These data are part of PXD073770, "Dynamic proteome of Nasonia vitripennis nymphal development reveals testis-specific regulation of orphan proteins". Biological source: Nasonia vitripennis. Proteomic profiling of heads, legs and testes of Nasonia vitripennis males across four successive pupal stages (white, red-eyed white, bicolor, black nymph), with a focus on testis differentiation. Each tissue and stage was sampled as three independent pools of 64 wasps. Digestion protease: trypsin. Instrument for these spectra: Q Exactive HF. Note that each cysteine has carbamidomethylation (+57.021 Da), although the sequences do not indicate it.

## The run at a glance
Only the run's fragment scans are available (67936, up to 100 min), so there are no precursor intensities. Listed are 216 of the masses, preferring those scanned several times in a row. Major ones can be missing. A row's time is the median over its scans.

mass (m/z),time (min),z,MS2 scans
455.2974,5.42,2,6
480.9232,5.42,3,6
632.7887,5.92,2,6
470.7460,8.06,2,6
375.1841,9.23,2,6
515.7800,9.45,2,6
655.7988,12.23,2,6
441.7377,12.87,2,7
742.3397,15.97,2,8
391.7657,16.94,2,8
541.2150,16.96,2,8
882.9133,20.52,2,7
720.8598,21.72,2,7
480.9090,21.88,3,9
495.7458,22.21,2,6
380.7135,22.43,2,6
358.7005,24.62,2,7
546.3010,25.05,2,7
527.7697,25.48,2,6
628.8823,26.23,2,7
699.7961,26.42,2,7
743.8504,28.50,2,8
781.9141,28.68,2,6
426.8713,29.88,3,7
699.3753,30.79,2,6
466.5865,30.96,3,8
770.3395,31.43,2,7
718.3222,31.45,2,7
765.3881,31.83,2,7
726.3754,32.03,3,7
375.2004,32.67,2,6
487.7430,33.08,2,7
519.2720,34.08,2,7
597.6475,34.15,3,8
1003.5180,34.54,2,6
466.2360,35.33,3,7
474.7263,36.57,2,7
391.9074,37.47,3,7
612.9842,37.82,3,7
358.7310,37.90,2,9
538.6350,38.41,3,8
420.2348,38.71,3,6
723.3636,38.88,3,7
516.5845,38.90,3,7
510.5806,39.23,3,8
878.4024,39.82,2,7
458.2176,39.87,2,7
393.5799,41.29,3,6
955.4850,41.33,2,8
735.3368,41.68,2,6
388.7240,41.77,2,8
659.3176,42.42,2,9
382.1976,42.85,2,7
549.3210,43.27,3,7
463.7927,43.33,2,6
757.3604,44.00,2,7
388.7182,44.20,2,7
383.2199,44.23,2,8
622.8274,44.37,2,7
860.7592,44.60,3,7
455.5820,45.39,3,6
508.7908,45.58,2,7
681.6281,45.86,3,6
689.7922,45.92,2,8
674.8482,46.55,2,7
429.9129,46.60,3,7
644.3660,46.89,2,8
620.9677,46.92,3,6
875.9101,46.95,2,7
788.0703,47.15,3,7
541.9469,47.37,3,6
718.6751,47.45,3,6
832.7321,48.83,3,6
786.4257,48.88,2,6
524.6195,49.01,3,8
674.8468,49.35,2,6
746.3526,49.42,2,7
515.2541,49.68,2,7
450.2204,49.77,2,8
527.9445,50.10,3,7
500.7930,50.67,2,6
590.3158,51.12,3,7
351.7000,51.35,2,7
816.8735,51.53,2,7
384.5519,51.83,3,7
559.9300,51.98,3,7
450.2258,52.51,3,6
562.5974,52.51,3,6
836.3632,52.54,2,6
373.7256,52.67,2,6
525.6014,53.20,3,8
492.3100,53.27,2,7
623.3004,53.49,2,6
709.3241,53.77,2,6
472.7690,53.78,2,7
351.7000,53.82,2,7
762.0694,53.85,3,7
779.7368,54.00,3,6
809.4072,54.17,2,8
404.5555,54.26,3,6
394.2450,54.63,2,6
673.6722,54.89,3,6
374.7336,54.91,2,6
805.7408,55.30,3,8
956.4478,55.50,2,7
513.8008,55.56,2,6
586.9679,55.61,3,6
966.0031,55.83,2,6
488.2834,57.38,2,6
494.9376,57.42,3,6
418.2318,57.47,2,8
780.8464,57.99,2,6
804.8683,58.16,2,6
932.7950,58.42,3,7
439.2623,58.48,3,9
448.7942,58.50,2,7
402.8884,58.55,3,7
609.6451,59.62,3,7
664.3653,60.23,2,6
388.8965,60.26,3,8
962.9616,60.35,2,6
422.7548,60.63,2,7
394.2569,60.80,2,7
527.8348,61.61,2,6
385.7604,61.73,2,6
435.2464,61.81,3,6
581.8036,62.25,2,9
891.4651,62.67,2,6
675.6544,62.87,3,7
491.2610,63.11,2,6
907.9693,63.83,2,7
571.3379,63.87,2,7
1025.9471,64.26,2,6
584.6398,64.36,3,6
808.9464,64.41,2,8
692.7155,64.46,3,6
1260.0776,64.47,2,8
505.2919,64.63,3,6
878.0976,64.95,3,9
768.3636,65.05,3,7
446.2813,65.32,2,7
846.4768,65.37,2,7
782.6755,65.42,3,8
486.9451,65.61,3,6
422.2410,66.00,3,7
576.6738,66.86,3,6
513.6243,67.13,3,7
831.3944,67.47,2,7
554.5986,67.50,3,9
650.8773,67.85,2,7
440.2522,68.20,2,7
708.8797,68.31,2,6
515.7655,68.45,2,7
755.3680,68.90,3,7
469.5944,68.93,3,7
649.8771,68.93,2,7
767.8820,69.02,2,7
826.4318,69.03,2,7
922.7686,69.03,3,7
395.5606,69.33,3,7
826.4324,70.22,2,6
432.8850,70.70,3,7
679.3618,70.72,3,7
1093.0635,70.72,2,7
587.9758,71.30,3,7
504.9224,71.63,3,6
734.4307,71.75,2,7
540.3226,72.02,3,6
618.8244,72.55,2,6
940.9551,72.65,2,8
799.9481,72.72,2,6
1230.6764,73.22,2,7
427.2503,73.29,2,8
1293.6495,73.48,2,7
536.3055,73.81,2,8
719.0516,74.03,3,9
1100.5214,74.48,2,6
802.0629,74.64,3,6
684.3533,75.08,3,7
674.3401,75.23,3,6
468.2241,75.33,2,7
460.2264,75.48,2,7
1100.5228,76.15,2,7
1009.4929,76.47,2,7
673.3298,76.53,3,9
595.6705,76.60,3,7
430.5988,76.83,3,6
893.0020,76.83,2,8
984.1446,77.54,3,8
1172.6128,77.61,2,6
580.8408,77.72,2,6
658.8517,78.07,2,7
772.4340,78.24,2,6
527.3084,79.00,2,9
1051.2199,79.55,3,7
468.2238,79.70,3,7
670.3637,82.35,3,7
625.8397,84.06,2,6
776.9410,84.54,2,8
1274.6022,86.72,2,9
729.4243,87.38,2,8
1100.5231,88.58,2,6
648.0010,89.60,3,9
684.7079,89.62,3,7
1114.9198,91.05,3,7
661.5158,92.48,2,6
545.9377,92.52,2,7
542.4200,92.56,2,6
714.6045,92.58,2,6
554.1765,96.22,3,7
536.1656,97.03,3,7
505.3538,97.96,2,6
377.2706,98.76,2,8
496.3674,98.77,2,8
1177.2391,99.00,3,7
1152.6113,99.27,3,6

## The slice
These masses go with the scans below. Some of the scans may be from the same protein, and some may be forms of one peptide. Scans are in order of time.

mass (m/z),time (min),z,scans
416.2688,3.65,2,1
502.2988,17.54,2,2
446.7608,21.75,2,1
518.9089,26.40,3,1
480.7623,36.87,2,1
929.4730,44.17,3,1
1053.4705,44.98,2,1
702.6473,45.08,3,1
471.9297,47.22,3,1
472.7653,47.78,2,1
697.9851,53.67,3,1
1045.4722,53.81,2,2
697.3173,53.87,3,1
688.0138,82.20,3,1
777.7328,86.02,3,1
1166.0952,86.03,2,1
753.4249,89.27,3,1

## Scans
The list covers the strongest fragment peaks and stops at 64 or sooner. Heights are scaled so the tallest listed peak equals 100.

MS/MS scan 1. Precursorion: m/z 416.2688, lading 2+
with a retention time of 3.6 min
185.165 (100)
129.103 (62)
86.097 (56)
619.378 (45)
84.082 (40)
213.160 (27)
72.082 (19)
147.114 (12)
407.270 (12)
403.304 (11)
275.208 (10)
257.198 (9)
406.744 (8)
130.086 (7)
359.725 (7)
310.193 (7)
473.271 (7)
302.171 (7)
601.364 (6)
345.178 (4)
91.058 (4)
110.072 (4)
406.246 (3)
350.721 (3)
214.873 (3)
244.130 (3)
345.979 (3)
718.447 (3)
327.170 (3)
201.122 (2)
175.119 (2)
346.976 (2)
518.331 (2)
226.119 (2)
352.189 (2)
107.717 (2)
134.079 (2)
Best match: LVTDKKK (0.99)
Protein: V-type proton ATPase subunit C (A0A7M7R131)
Labelled peaks: y1 at 147.114; y2 at 275.208; y3 at 403.304; y4 at 518.331; y5 at 619.378; y5++ at 310.193; y6 at 718.447; y6++ at 359.725; b2 at 213.160; y1-H2O at 129.103; y1-NH3 at 130.086; y2-H2O at 257.198; y5-H2O at 601.364; y6-H2O++ at 350.721; a2 at 185.165; int. VT at 201.122; int. DK at 244.130; int. TDK at 345.178; int. TDKK at 473.271; Imm-V at 72.082; Imm-K-NH3 at 84.082; Imm-L/I at 86.097

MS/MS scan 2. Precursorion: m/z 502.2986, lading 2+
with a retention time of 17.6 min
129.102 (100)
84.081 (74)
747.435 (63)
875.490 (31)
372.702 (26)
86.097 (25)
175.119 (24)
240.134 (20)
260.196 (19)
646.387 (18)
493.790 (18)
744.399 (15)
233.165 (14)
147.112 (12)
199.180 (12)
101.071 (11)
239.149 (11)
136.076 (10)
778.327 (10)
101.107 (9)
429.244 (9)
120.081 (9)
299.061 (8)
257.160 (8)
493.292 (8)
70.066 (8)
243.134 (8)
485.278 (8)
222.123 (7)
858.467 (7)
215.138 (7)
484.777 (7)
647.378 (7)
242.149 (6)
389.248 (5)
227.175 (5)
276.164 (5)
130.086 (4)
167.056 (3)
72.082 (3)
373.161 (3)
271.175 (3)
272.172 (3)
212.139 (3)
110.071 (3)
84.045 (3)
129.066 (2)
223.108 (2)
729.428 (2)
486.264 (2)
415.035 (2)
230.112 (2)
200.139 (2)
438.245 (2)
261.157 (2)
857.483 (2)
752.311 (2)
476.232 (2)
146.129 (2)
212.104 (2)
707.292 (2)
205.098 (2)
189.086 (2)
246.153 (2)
Best match: KQTGSLLTR (0.99)
Protein: V-type proton ATPase subunit C (A0A7M7R131)
Labelled peaks: y1 at 175.119; y2 at 276.164; y3 at 389.248; y6 at 646.387; y7 at 747.435; y8 at 875.490; y8++ at 438.245; b2 at 257.160; y7-H2O at 729.428; y8-H2O at 857.483; y8-NH3 at 858.467; y8-H2O++ at 429.244; b2-H2O at 239.149; b2-NH3 at 240.134; a1 at 101.107; p-H2O++ at 493.292; p-NH3++ at 493.790; Imm-Q-NH3 at 84.045; Imm-K-NH3 at 84.081; Imm-L/I at 86.097; Imm-Q at 101.071

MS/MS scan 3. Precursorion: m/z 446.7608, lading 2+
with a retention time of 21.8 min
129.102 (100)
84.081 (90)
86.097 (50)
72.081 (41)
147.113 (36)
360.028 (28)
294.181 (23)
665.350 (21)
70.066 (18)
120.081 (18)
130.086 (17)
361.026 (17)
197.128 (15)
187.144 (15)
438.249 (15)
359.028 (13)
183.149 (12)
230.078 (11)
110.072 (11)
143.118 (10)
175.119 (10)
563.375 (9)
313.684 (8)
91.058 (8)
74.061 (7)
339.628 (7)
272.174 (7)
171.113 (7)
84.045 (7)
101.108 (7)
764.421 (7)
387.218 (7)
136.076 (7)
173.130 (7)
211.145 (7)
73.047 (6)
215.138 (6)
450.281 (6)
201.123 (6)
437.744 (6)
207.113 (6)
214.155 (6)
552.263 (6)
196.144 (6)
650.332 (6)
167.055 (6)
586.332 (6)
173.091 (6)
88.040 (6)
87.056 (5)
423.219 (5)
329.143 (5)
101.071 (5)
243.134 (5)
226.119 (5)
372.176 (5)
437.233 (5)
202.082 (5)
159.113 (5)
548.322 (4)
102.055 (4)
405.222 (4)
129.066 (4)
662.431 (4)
Best match: KVIEEFK (0.99)
Protein: V-type proton ATPase subunit C (A0A7M7R131)
Labelled peaks: y1 at 147.113; y2 at 294.181; y3 at 423.219; y4 at 552.263; y5 at 665.350; y6 at 764.421; y1-H2O at 129.102; y1-NH3 at 130.086; b2-NH3 at 211.145; a1 at 101.108; p-NH3++ at 438.249; int. IEE at 372.176; Imm-V at 72.081; Imm-E-H2O at 84.045; Imm-K-NH3 at 84.081; Imm-L/I at 86.097; Imm-E at 102.055; Imm-F at 120.081

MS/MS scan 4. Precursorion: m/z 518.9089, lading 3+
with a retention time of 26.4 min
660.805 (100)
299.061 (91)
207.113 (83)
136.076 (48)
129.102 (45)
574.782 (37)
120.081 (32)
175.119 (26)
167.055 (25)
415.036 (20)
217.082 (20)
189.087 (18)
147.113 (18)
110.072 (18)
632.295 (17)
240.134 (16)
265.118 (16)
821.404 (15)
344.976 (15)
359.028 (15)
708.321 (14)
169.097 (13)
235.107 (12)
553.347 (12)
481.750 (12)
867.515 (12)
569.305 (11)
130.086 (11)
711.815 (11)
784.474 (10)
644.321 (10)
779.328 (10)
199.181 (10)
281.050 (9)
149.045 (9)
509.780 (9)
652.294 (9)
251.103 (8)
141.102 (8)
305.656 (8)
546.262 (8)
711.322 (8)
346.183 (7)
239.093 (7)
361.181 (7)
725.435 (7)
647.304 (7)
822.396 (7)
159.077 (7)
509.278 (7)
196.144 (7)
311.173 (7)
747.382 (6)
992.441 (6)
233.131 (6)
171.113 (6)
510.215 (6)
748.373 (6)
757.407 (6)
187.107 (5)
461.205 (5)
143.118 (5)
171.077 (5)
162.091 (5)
Best match: none found

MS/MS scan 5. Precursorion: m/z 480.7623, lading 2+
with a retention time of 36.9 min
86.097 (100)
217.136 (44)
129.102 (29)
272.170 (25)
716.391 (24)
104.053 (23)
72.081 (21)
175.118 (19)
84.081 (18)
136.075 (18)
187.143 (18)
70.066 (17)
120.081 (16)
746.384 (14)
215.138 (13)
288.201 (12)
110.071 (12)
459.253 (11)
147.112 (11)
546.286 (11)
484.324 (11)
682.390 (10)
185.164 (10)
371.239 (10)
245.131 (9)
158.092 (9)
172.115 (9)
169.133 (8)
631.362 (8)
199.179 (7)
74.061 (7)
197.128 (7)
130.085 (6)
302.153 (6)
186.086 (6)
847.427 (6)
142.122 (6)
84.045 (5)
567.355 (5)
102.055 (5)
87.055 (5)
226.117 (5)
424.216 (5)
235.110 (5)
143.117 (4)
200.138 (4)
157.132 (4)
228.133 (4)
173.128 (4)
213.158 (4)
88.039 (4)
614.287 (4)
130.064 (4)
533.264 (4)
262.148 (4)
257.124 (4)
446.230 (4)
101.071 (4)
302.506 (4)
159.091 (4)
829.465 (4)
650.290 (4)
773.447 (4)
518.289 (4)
Best match: LTDM(ox)IVPR (0.99)
Protein: V-type proton ATPase subunit C (A0A7M7R131)
Labelled peaks: y1 at 175.118; y2 at 272.170; y3 at 371.239; y4 at 484.324; y5 at 631.362; y6 at 746.384; y7 at 847.427; y7++ at 424.216; b2 at 215.138; y1-NH3 at 158.092; y5-CH4SO at 567.355; y6-CH4SO at 682.390; b2-H2O at 197.128; a2 at 187.143; int. IV-CO at 185.164; int. IV at 213.158; Imm-P at 70.066; Imm-V at 72.081; Imm-T at 74.061; Imm-L/I at 86.097; Imm-D at 88.039; Imm-M at 104.053

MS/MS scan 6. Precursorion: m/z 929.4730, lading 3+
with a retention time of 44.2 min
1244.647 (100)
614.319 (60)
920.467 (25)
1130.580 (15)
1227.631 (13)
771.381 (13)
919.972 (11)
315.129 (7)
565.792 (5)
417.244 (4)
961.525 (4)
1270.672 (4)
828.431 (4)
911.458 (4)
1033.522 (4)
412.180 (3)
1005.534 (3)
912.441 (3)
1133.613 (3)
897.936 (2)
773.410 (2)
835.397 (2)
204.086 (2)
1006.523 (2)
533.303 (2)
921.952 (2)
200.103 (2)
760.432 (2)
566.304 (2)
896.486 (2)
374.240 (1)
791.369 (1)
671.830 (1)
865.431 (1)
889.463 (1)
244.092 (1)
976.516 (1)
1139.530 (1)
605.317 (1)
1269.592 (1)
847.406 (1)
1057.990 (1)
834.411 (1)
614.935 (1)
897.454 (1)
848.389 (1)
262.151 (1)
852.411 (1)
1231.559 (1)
Best match: unidentified

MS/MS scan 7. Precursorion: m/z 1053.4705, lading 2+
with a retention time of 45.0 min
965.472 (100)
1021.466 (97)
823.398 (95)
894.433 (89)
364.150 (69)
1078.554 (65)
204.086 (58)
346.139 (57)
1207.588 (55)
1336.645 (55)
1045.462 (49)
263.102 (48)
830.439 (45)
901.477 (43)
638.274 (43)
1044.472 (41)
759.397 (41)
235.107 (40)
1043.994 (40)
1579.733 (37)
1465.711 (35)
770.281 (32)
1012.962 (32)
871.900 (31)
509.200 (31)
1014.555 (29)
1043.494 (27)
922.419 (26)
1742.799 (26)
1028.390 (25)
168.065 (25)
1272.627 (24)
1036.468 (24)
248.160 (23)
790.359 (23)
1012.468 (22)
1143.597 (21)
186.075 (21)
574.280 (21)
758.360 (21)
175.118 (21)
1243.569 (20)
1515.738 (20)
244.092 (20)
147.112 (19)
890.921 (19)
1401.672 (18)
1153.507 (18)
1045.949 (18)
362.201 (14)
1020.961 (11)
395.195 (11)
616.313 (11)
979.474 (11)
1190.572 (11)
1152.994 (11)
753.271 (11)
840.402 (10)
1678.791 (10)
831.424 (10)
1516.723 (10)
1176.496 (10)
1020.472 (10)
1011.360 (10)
Best match: DFTYNEEELAAGKNEM(ox)TK (0.99)
Protein: V-type proton ATPase subunit C (A0A7M7R131)
Labelled peaks: y1 at 147.112; y2 at 248.160; y3 at 395.195; y5 at 638.274; y7 at 823.398; y8 at 894.433; y9 at 965.472; y10 at 1078.554; y11 at 1207.588; y12 at 1336.645; y14 at 1579.733; y14++ at 790.359; y15 at 1742.799; y15++ at 871.900; y16++ at 922.419; b2 at 263.102; b3 at 364.150; b8 at 1028.390; y5-CH4SO at 574.280; y7-CH4SO at 759.397; y8-CH4SO at 830.439; y9-CH4SO at 901.477; y10-CH4SO at 1014.555; y11-CH4SO at 1143.597; y11-NH3 at 1190.572; y15-CH4SO at 1678.791; b3-H2O at 346.139; b4-H2O at 509.200; b6-NH3 at 753.271; b8-NH3 at 1011.360; a2 at 235.107; p-CH4SO++ at 1021.466; p-H2O++ at 1044.472; int. NE at 244.092

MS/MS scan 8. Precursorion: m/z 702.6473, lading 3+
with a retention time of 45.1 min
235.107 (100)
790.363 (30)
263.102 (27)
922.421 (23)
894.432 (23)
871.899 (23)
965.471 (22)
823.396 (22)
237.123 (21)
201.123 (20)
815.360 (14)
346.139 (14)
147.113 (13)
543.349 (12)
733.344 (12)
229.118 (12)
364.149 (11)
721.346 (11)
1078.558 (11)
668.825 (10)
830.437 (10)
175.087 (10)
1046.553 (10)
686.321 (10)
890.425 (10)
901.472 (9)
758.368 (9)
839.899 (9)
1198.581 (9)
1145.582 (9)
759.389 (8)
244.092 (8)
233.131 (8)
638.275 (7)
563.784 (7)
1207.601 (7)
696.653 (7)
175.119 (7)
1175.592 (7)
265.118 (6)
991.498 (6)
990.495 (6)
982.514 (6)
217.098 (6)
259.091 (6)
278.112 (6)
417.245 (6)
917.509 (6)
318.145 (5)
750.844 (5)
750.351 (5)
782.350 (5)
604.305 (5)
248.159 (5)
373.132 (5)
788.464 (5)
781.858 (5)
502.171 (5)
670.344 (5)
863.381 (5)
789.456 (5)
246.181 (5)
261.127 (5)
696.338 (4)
The same neutral mass as scan 7, in a different charge state and at about the same time. Shared peaks include scan 7's y7, y8, y9, y10, y11, y14++, y15++ and y16++.
Best match: DFTYNEEELAAGKNEM(ox)TK (0.99)
Protein: V-type proton ATPase subunit C (A0A7M7R131)
Labelled peaks: y1 at 147.113; y2 at 248.159; y5 at 638.275; y7 at 823.396; y8 at 894.432; y9 at 965.471; y10 at 1078.558; y11 at 1207.601; y11++ at 604.305; y12++ at 668.825; y13++ at 733.344; y14++ at 790.363; y15++ at 871.899; y16++ at 922.421; b2 at 263.102; b3 at 364.149; y8-CH4SO at 830.437; y9-CH4SO at 901.472; y14-CH4SO++ at 758.368; y14-NH3++ at 781.858; y15-CH4SO++ at 839.899; y15-NH3++ at 863.381; y16-CH4SO++ at 890.425; b3-H2O at 346.139; a2 at 235.107; p-H2O+++ at 696.653; int. TY-CO at 237.123; int. NE at 244.092; int. EE at 259.091; int. TY at 265.118; int. YN at 278.112; int. NEE at 373.132

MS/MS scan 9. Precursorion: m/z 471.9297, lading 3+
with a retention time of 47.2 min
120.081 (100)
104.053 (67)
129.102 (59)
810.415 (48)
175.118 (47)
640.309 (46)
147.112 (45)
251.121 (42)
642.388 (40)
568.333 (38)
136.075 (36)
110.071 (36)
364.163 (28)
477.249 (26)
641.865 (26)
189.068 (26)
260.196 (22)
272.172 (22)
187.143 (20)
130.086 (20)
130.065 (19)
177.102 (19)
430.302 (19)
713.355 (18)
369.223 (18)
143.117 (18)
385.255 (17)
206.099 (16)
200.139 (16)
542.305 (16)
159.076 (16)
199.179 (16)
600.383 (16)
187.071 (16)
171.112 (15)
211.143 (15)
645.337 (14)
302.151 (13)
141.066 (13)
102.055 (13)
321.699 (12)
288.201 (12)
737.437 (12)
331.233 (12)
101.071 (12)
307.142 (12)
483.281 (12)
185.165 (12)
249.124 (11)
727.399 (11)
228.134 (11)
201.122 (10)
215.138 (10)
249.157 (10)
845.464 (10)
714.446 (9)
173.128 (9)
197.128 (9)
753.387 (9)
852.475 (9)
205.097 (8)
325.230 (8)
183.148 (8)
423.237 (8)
Best match: MFGLLDHSKPIR (0.99)
Protein: Large ribosomal subunit protein mL44 (100117485, A0A7M7GCA4)
Labelled peaks: y1 at 175.118; y2 at 288.201; y3 at 385.255; y5 at 600.383; y6 at 737.437; y6++ at 369.223; y7 at 852.475; y8++ at 483.281; y10++ at 568.333; y11++ at 641.865; a2 at 251.121; Imm-M at 104.053; Imm-H at 110.071; Imm-F at 120.081
Likely also present: MGIYLGCK (2+), giving y1 at 147.112; b2 at 189.068; b3 at 302.151; y2 at 307.142; y3 at 364.163; y4 at 477.249; y5 at 640.309; y7 at 810.415

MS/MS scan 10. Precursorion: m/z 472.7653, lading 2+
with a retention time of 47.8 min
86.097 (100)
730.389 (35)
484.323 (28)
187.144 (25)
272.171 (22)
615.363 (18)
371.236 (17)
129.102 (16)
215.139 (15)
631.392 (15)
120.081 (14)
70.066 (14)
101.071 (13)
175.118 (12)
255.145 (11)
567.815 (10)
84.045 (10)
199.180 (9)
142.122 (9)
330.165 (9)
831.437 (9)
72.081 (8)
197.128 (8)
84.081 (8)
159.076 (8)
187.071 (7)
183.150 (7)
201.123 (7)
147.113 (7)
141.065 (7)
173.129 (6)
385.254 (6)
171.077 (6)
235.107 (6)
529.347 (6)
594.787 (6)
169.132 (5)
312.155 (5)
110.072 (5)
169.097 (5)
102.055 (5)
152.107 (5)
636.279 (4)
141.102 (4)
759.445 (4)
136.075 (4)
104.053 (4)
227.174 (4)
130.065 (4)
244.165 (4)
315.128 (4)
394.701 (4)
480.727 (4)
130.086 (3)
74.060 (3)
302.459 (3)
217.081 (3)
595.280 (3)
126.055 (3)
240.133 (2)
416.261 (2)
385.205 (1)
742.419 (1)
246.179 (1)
Against scan 5, the neutral mass is about 15.99 Da lighter. Recurring here: that scan's b2, y1, y2, y3 and y4. Moved by the same mass: scan 5's y5 to 615.363, y6 to 730.389, y7 to 831.437.
Best match: LTDMIVPR (0.99)
Protein: V-type proton ATPase subunit C (A0A7M7R131)
Labelled peaks: y1 at 175.118; y2 at 272.171; y3 at 371.236; y4 at 484.323; y5 at 615.363; y6 at 730.389; y7 at 831.437; b2 at 215.139; b3 at 330.165; y2-NH3 at 255.145; b2-H2O at 197.128; b3-H2O at 312.155; a2 at 187.144; int. TD at 217.081; Imm-P at 70.066; Imm-V at 72.081; Imm-T at 74.060; Imm-L/I at 86.097; Imm-M at 104.053
Likely also present: GEQFVIPR (2+), giving b2 at 187.071; b3 at 315.128; y3 at 385.254; y5 at 631.392; y6 at 759.445

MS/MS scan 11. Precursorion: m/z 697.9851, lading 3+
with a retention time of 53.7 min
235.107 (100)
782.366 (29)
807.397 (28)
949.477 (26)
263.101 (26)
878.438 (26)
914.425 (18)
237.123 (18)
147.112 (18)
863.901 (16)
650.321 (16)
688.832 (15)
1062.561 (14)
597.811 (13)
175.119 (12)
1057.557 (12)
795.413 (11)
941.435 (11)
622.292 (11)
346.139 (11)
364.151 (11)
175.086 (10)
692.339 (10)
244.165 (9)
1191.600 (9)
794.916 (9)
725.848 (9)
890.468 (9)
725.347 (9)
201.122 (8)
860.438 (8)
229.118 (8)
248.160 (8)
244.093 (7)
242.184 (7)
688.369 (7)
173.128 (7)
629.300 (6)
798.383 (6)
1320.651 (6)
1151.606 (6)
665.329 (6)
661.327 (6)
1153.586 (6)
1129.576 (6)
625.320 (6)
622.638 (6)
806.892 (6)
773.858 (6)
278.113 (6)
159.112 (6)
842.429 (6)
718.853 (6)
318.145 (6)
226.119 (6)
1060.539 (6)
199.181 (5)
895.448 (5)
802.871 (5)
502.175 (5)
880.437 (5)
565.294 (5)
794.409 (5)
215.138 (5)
Best match: DFTYNEEELAAGKNEMTK via the M+2 peak (0.99)
Protein: V-type proton ATPase subunit C (A0A7M7R131)
Labelled peaks: y1 at 147.112; y2 at 248.160; y5 at 622.292; y7 at 807.397; y8 at 878.438; y9 at 949.477; y10 at 1062.561; y11 at 1191.600; y12 at 1320.651; y13++ at 725.347; y14++ at 782.366; y15++ at 863.901; y16++ at 914.425; b2 at 263.101; b3 at 364.151; y8-H2O at 860.438; y14-NH3++ at 773.858; b3-H2O at 346.139; a2 at 235.107; int. NE at 244.093; int. YN at 278.113; int. NEEE at 502.175; y13++ iso1 at 725.848

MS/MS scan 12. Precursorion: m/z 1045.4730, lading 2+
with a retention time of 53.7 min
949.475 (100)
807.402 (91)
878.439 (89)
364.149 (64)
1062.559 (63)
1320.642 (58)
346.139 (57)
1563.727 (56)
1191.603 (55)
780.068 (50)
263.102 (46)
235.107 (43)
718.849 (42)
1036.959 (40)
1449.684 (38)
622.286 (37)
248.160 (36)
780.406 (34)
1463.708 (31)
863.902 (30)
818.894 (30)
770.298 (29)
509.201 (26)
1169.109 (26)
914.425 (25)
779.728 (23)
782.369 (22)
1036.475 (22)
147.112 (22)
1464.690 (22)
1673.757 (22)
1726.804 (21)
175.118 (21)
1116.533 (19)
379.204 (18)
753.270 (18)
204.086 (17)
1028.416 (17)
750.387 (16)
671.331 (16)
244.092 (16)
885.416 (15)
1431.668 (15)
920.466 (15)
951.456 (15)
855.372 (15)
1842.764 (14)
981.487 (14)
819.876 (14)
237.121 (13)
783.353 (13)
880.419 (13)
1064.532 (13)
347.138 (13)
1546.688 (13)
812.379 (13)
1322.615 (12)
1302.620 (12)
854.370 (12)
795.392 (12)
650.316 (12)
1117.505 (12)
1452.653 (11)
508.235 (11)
Relative to scan 8, this peptide measures about 15.99 Da lighter. Recurring here: scan 8's b2, b3, y1 and y2. Shifted by that mass: scan 8's y5 to 622.286, y7 to 807.402, y8 to 878.439, y9 to 949.475, y10 to 1062.559.
Best match: DFTYNEEELAAGKNEMTK (0.99)
Protein: V-type proton ATPase subunit C (A0A7M7R131)
Labelled peaks: y1 at 147.112; y2 at 248.160; y3 at 379.204; y5 at 622.286; y6 at 750.387; y7 at 807.402; y8 at 878.439; y9 at 949.475; y10 at 1062.559; y11 at 1191.603; y12 at 1320.642; y13 at 1449.684; y14 at 1563.727; y14++ at 782.369; y15 at 1726.804; y15++ at 863.902; y16++ at 914.425; b2 at 263.102; b3 at 364.149; b6 at 770.298; y13-H2O at 1431.668; b3-H2O at 346.139; b4-H2O at 509.201; b6-NH3 at 753.270; a2 at 235.107; p-NH3++ at 1036.959; int. NE at 244.092

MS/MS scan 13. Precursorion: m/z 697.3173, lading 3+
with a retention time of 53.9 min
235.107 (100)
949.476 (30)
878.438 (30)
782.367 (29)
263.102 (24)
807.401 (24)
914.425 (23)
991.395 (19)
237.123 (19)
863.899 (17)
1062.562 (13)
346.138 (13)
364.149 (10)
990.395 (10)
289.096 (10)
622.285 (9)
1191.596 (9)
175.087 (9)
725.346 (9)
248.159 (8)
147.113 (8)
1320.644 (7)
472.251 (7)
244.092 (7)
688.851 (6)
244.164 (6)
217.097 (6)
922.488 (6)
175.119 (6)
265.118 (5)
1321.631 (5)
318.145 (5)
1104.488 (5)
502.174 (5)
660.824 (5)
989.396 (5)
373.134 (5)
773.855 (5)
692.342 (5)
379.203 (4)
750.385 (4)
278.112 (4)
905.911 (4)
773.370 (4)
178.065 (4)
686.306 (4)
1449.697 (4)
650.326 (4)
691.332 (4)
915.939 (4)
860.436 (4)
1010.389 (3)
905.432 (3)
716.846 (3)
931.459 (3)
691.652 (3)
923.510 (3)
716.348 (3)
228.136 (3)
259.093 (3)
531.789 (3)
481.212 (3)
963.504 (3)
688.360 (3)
Same neutral mass as scan 12, in a different charge state and at about the same time. The peaks in common include that scan's y9, y10, y11, y12, y13, y14++, y15++ and y16++.
Best match: DFTYNEEELAAGKNEMTK (0.99)
Protein: V-type proton ATPase subunit C (A0A7M7R131)
Labelled peaks: y1 at 147.113; y2 at 248.159; y3 at 379.203; y5 at 622.285; y6 at 750.385; y7 at 807.401; y8 at 878.438; y9 at 949.476; y10 at 1062.562; y10++ at 531.789; y11 at 1191.596; y12 at 1320.644; y12++ at 660.824; y13 at 1449.697; y13++ at 725.346; y14++ at 782.367; y15++ at 863.899; y16++ at 914.425; b2 at 263.102; b3 at 364.149; y8-H2O at 860.436; y9-H2O at 931.459; y13-H2O++ at 716.348; y14-H2O++ at 773.370; y14-NH3++ at 773.855; y16-NH3++ at 905.911; b3-H2O at 346.138; a2 at 235.107; int. TY-CO at 237.123; int. NE at 244.092; int. EE at 259.093; int. TY at 265.118; int. YN at 278.112; int. NEE at 373.134; int. NEEE at 502.174; y13-H2O++ iso1 at 716.846

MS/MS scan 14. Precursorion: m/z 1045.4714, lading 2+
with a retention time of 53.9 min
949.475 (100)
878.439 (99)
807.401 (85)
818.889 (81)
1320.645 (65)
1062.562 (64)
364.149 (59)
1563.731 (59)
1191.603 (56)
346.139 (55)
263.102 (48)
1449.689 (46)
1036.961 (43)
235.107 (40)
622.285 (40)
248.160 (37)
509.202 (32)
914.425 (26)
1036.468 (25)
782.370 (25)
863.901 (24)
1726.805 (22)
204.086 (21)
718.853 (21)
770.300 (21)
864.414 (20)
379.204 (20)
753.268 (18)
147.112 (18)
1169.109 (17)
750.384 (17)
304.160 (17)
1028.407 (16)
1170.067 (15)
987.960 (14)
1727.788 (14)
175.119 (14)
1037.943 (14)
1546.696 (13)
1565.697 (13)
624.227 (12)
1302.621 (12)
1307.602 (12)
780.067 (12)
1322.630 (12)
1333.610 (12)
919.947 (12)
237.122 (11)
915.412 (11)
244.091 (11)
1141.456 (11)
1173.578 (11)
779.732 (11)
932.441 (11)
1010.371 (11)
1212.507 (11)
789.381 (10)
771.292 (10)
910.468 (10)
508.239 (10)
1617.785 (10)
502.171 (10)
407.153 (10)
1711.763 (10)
The same neutral mass as scan 13, in a different charge state and at about the same time. Shared peaks include that scan's y9, y10, y11, y12, y13, y14++, y15++ and y16++.
Best match: DFTYNEEELAAGKNEMTK (0.99)
Protein: V-type proton ATPase subunit C (A0A7M7R131)
Labelled peaks: y1 at 147.112; y2 at 248.160; y3 at 379.204; y4 at 508.239; y5 at 622.285; y6 at 750.384; y7 at 807.401; y8 at 878.439; y9 at 949.475; y10 at 1062.562; y11 at 1191.603; y12 at 1320.645; y13 at 1449.689; y14 at 1563.731; y14++ at 782.370; y15 at 1726.805; y15++ at 863.901; y16++ at 914.425; y17++ at 987.960; b2 at 263.102; b3 at 364.149; b6 at 770.300; b9 at 1141.456; b10 at 1212.507; y9-NH3 at 932.441; y14-NH3 at 1546.696; b3-H2O at 346.139; b4-H2O at 509.202; b5-NH3 at 624.227; b6-NH3 at 753.268; b8-H2O at 1010.371; a2 at 235.107; p-H2O++ at 1036.468; p-NH3++ at 1036.961; int. NE at 244.091; int. YNE at 407.153

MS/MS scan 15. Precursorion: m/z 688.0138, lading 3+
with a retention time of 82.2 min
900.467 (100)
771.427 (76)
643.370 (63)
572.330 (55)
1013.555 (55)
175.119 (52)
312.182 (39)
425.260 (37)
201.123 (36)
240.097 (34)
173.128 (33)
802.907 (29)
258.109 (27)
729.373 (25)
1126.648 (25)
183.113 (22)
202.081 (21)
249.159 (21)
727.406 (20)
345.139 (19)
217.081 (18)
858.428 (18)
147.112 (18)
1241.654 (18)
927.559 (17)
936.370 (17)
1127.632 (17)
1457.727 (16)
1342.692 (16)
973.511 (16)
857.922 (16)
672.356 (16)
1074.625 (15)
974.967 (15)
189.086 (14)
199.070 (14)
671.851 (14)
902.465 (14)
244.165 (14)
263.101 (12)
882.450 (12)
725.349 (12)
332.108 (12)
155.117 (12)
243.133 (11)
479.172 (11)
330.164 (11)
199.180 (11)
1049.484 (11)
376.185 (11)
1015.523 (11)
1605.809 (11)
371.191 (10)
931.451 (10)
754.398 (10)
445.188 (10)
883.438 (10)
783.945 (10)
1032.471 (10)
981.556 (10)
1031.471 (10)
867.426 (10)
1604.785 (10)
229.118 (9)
Best match: LSEQFDTDLLEQAFIHR (0.99)
Protein: Large ribosomal subunit protein mL44 (100117485, A0A7M7GCA4)
Labelled peaks: y1 at 175.119; y2 at 312.182; y3 at 425.260; y4 at 572.330; y5 at 643.370; y6 at 771.427; y7 at 900.467; y8 at 1013.555; y9 at 1126.648; y10 at 1241.654; y11 at 1342.692; y11++ at 671.851; y12 at 1457.727; y12++ at 729.373; y13 at 1604.785; y13++ at 802.907; y15++ at 931.451; y16++ at 974.967; b2 at 201.123; b3 at 330.164; b9 at 1049.484; y6-NH3 at 754.398; y7-H2O at 882.450; y7-NH3 at 883.438; y14-H2O++ at 857.922; y14-NH3++ at 858.428; b2-H2O at 183.113; b9-H2O at 1031.471; b9-NH3 at 1032.471; a2 at 173.128; int. SE-CO at 189.086; int. SE-H2O at 199.070; int. SE at 217.081; int. DL at 229.118; int. EQ-H2O at 240.097; int. LE at 243.133; int. EQ at 258.109; int. FD at 263.101; int. DTD at 332.108; int. SEQ at 345.139; int. LEQ at 371.191; int. DTDL at 445.188; y11++ iso1 at 672.356

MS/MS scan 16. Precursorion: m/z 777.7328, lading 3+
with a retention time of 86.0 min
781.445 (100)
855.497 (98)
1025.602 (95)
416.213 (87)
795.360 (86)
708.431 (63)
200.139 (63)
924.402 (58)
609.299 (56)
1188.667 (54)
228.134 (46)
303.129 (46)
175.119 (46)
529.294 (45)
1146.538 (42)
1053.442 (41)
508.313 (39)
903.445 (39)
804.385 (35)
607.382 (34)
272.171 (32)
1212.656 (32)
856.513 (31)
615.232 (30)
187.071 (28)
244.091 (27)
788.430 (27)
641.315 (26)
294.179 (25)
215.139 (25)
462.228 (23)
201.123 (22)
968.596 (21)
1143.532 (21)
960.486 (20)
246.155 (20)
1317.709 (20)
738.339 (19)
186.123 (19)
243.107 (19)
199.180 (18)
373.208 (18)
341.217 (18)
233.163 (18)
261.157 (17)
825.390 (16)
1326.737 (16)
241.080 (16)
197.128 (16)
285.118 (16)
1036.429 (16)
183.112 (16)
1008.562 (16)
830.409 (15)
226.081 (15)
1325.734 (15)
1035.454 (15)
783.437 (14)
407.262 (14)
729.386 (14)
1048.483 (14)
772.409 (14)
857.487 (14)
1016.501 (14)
Best match: SSQLINQDQEYGLFTVTLFK (0.99)
Protein: V-type proton ATPase subunit C (A0A7M7R131)
Labelled peaks: y2 at 294.179; y3 at 407.262; y4 at 508.313; y5 at 607.382; y6 at 708.431; y7 at 855.497; y9 at 1025.602; y10 at 1188.667; y11 at 1317.709; b3 at 303.129; b4 at 416.213; b5 at 529.294; b10 at 1143.532; b3-H2O at 285.118
Likely also present: NILGFNIPPLTPEK (2+), giving b2 at 228.134; b3 at 341.217; y3 at 373.208; y7 at 781.445; y11 at 1212.656

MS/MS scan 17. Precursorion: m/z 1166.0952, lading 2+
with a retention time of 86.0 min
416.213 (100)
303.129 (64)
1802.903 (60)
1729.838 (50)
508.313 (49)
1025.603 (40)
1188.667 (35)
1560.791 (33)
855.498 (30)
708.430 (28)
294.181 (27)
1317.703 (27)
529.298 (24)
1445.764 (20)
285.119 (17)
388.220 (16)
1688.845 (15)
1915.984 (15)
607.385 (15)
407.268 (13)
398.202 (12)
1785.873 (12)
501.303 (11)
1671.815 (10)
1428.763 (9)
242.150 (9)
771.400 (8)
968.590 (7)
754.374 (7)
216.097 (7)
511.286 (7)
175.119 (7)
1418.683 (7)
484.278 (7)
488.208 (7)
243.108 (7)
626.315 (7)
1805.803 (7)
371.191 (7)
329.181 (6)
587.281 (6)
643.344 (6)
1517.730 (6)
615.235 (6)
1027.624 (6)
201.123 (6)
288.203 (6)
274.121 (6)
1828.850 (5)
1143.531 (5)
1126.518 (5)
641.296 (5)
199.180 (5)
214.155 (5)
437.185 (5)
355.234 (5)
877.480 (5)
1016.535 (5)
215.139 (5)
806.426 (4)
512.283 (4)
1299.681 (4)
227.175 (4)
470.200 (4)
Same neutral mass as scan 16, in a different charge state and at about the same time. Recurring here: scan 16's y3, y4, y5, y6, y7, y9, y10 and y11.
Best match: SSQLINQDQEYGLFTVTLFK (0.99)
Protein: V-type proton ATPase subunit C (A0A7M7R131)
Labelled peaks: y2 at 294.181; y3 at 407.268; y4 at 508.313; y5 at 607.385; y6 at 708.430; y7 at 855.498; y8 at 968.590; y9 at 1025.603; y10 at 1188.667; y11 at 1317.703; y12 at 1445.764; y13 at 1560.791; y14 at 1688.845; y15 at 1802.903; y16 at 1915.984; b3 at 303.129; b4 at 416.213; b5 at 529.298; b6 at 643.344; b7 at 771.400; b10 at 1143.531; y11-H2O at 1299.681; y12-NH3 at 1428.763; y14-NH3 at 1671.815; y15-NH3 at 1785.873; b3-H2O at 285.119; b4-H2O at 398.202; b5-H2O at 511.286; b6-NH3 at 626.315; b7-NH3 at 754.374; b10-NH3 at 1126.518; a4 at 388.220; a5 at 501.303; int. LI-CO at 199.180; int. TV at 201.123; int. QL-CO at 214.155; int. TL at 215.139; int. SQ at 216.097; int. LI at 227.175; int. QL at 242.150; int. NQ at 243.108; int. SQL at 329.181; int. QLI at 355.234

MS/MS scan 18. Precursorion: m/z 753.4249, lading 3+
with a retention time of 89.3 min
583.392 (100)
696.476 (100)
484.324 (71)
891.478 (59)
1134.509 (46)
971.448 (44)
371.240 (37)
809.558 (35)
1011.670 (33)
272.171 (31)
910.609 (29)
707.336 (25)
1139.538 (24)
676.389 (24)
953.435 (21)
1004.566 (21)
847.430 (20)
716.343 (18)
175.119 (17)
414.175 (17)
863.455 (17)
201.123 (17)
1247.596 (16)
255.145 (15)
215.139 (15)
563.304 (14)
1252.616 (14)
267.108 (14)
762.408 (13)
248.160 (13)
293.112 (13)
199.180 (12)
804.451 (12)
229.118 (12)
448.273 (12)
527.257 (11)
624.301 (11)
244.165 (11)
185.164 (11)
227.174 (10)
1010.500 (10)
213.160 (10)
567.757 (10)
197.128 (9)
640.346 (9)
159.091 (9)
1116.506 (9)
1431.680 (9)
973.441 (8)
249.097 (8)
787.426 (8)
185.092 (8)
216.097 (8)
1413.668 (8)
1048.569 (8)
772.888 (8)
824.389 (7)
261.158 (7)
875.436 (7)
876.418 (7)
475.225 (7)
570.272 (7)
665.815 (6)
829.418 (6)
Best match: EHFILDSEYLTTLLVIVPR (0.90)
Protein: V-type proton ATPase subunit C (A0A7M7R131)
Labelled peaks: y1 at 175.119; y2 at 272.171; y3 at 371.240; y4 at 484.324; y5 at 583.392; y6 at 696.476; y7 at 809.558; y8 at 910.609; b2 at 267.108; b3 at 414.175; b4 at 527.257; b5 at 640.346; b8 at 971.448; b9 at 1134.509; b9++ at 567.757; b10 at 1247.596; b10++ at 624.301; y2-NH3 at 255.145; b2-H2O at 249.097; b7-H2O at 824.389; b8-H2O at 953.435; b9-H2O at 1116.506; b11-H2O++ at 665.815; b12-H2O at 1431.680; b12-H2O++ at 716.343; b13-H2O++ at 772.888; b14-H2O++ at 829.418; int. LV-CO at 185.164; int. VP at 197.128; int. IL-CO at 199.180; int. LD-CO at 201.123; int. LV at 213.160; int. LT at 215.139; int. IL at 227.174; int. LD at 229.118; int. FI at 261.158; int. EY at 293.112
Likely also present: SKFQQEVYELLSQLDSITK (3+), giving y2 at 248.160; y4 at 448.273; y5 at 563.304; y6 at 676.389; b7 at 847.430; y8 at 891.478; y9 at 1004.566; b8 at 1010.500; b9 at 1139.538; b10 at 1252.616

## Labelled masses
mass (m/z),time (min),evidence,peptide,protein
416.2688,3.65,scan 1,LVTDKKK,V-type proton ATPase subunit C (A0A7M7R131)
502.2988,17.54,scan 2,KQTGSLLTR,V-type proton ATPase subunit C (A0A7M7R131)
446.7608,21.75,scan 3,KVIEEFK,V-type proton ATPase subunit C (A0A7M7R131)
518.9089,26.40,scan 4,unknown,-
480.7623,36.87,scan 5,LTDM(ox)IVPR,V-type proton ATPase subunit C (A0A7M7R131)
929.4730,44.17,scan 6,unknown,-
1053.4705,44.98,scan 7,DFTYNEEELAAGKNEM(ox)TK,V-type proton ATPase subunit C (A0A7M7R131)
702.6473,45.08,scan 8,DFTYNEEELAAGKNEM(ox)TK,V-type proton ATPase subunit C (A0A7M7R131)
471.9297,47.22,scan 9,MFGLLDHSKPIR,Large ribosomal subunit protein mL44 (A0A7M7GCA4)
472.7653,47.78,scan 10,LTDMIVPR,V-type proton ATPase subunit C (A0A7M7R131)
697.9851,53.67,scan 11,DFTYNEEELAAGKNEMTK via the M+2 peak,V-type proton ATPase subunit C (A0A7M7R131)
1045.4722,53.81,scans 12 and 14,DFTYNEEELAAGKNEMTK,V-type proton ATPase subunit C (A0A7M7R131)
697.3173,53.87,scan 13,DFTYNEEELAAGKNEMTK,V-type proton ATPase subunit C (A0A7M7R131)
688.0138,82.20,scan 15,LSEQFDTDLLEQAFIHR,Large ribosomal subunit protein mL44 (A0A7M7GCA4)
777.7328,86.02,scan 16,SSQLINQDQEYGLFTVTLFK,V-type proton ATPase subunit C (A0A7M7R131)
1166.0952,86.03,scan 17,SSQLINQDQEYGLFTVTLFK,V-type proton ATPase subunit C (A0A7M7R131)
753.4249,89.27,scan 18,EHFILDSEYLTTLLVIVPR,V-type proton ATPase subunit C (A0A7M7R131)

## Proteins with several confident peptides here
- Scans 1, 2, 3, 5, 7, 8, 10, 11, 12, 13, 14, 16, 17 and 18: 7 peptides of V-type proton ATPase subunit C (A0A7M7R131). These scans cover residues 156-164, 173-191, 204-238 and 250-274 of its 388 residues.
- Scans 9 and 15: 2 peptides of Large ribosomal subunit protein mL44 (100117485, A0A7M7GCA4). These scans cover residues 73-89 and 296-307 of its 330 residues.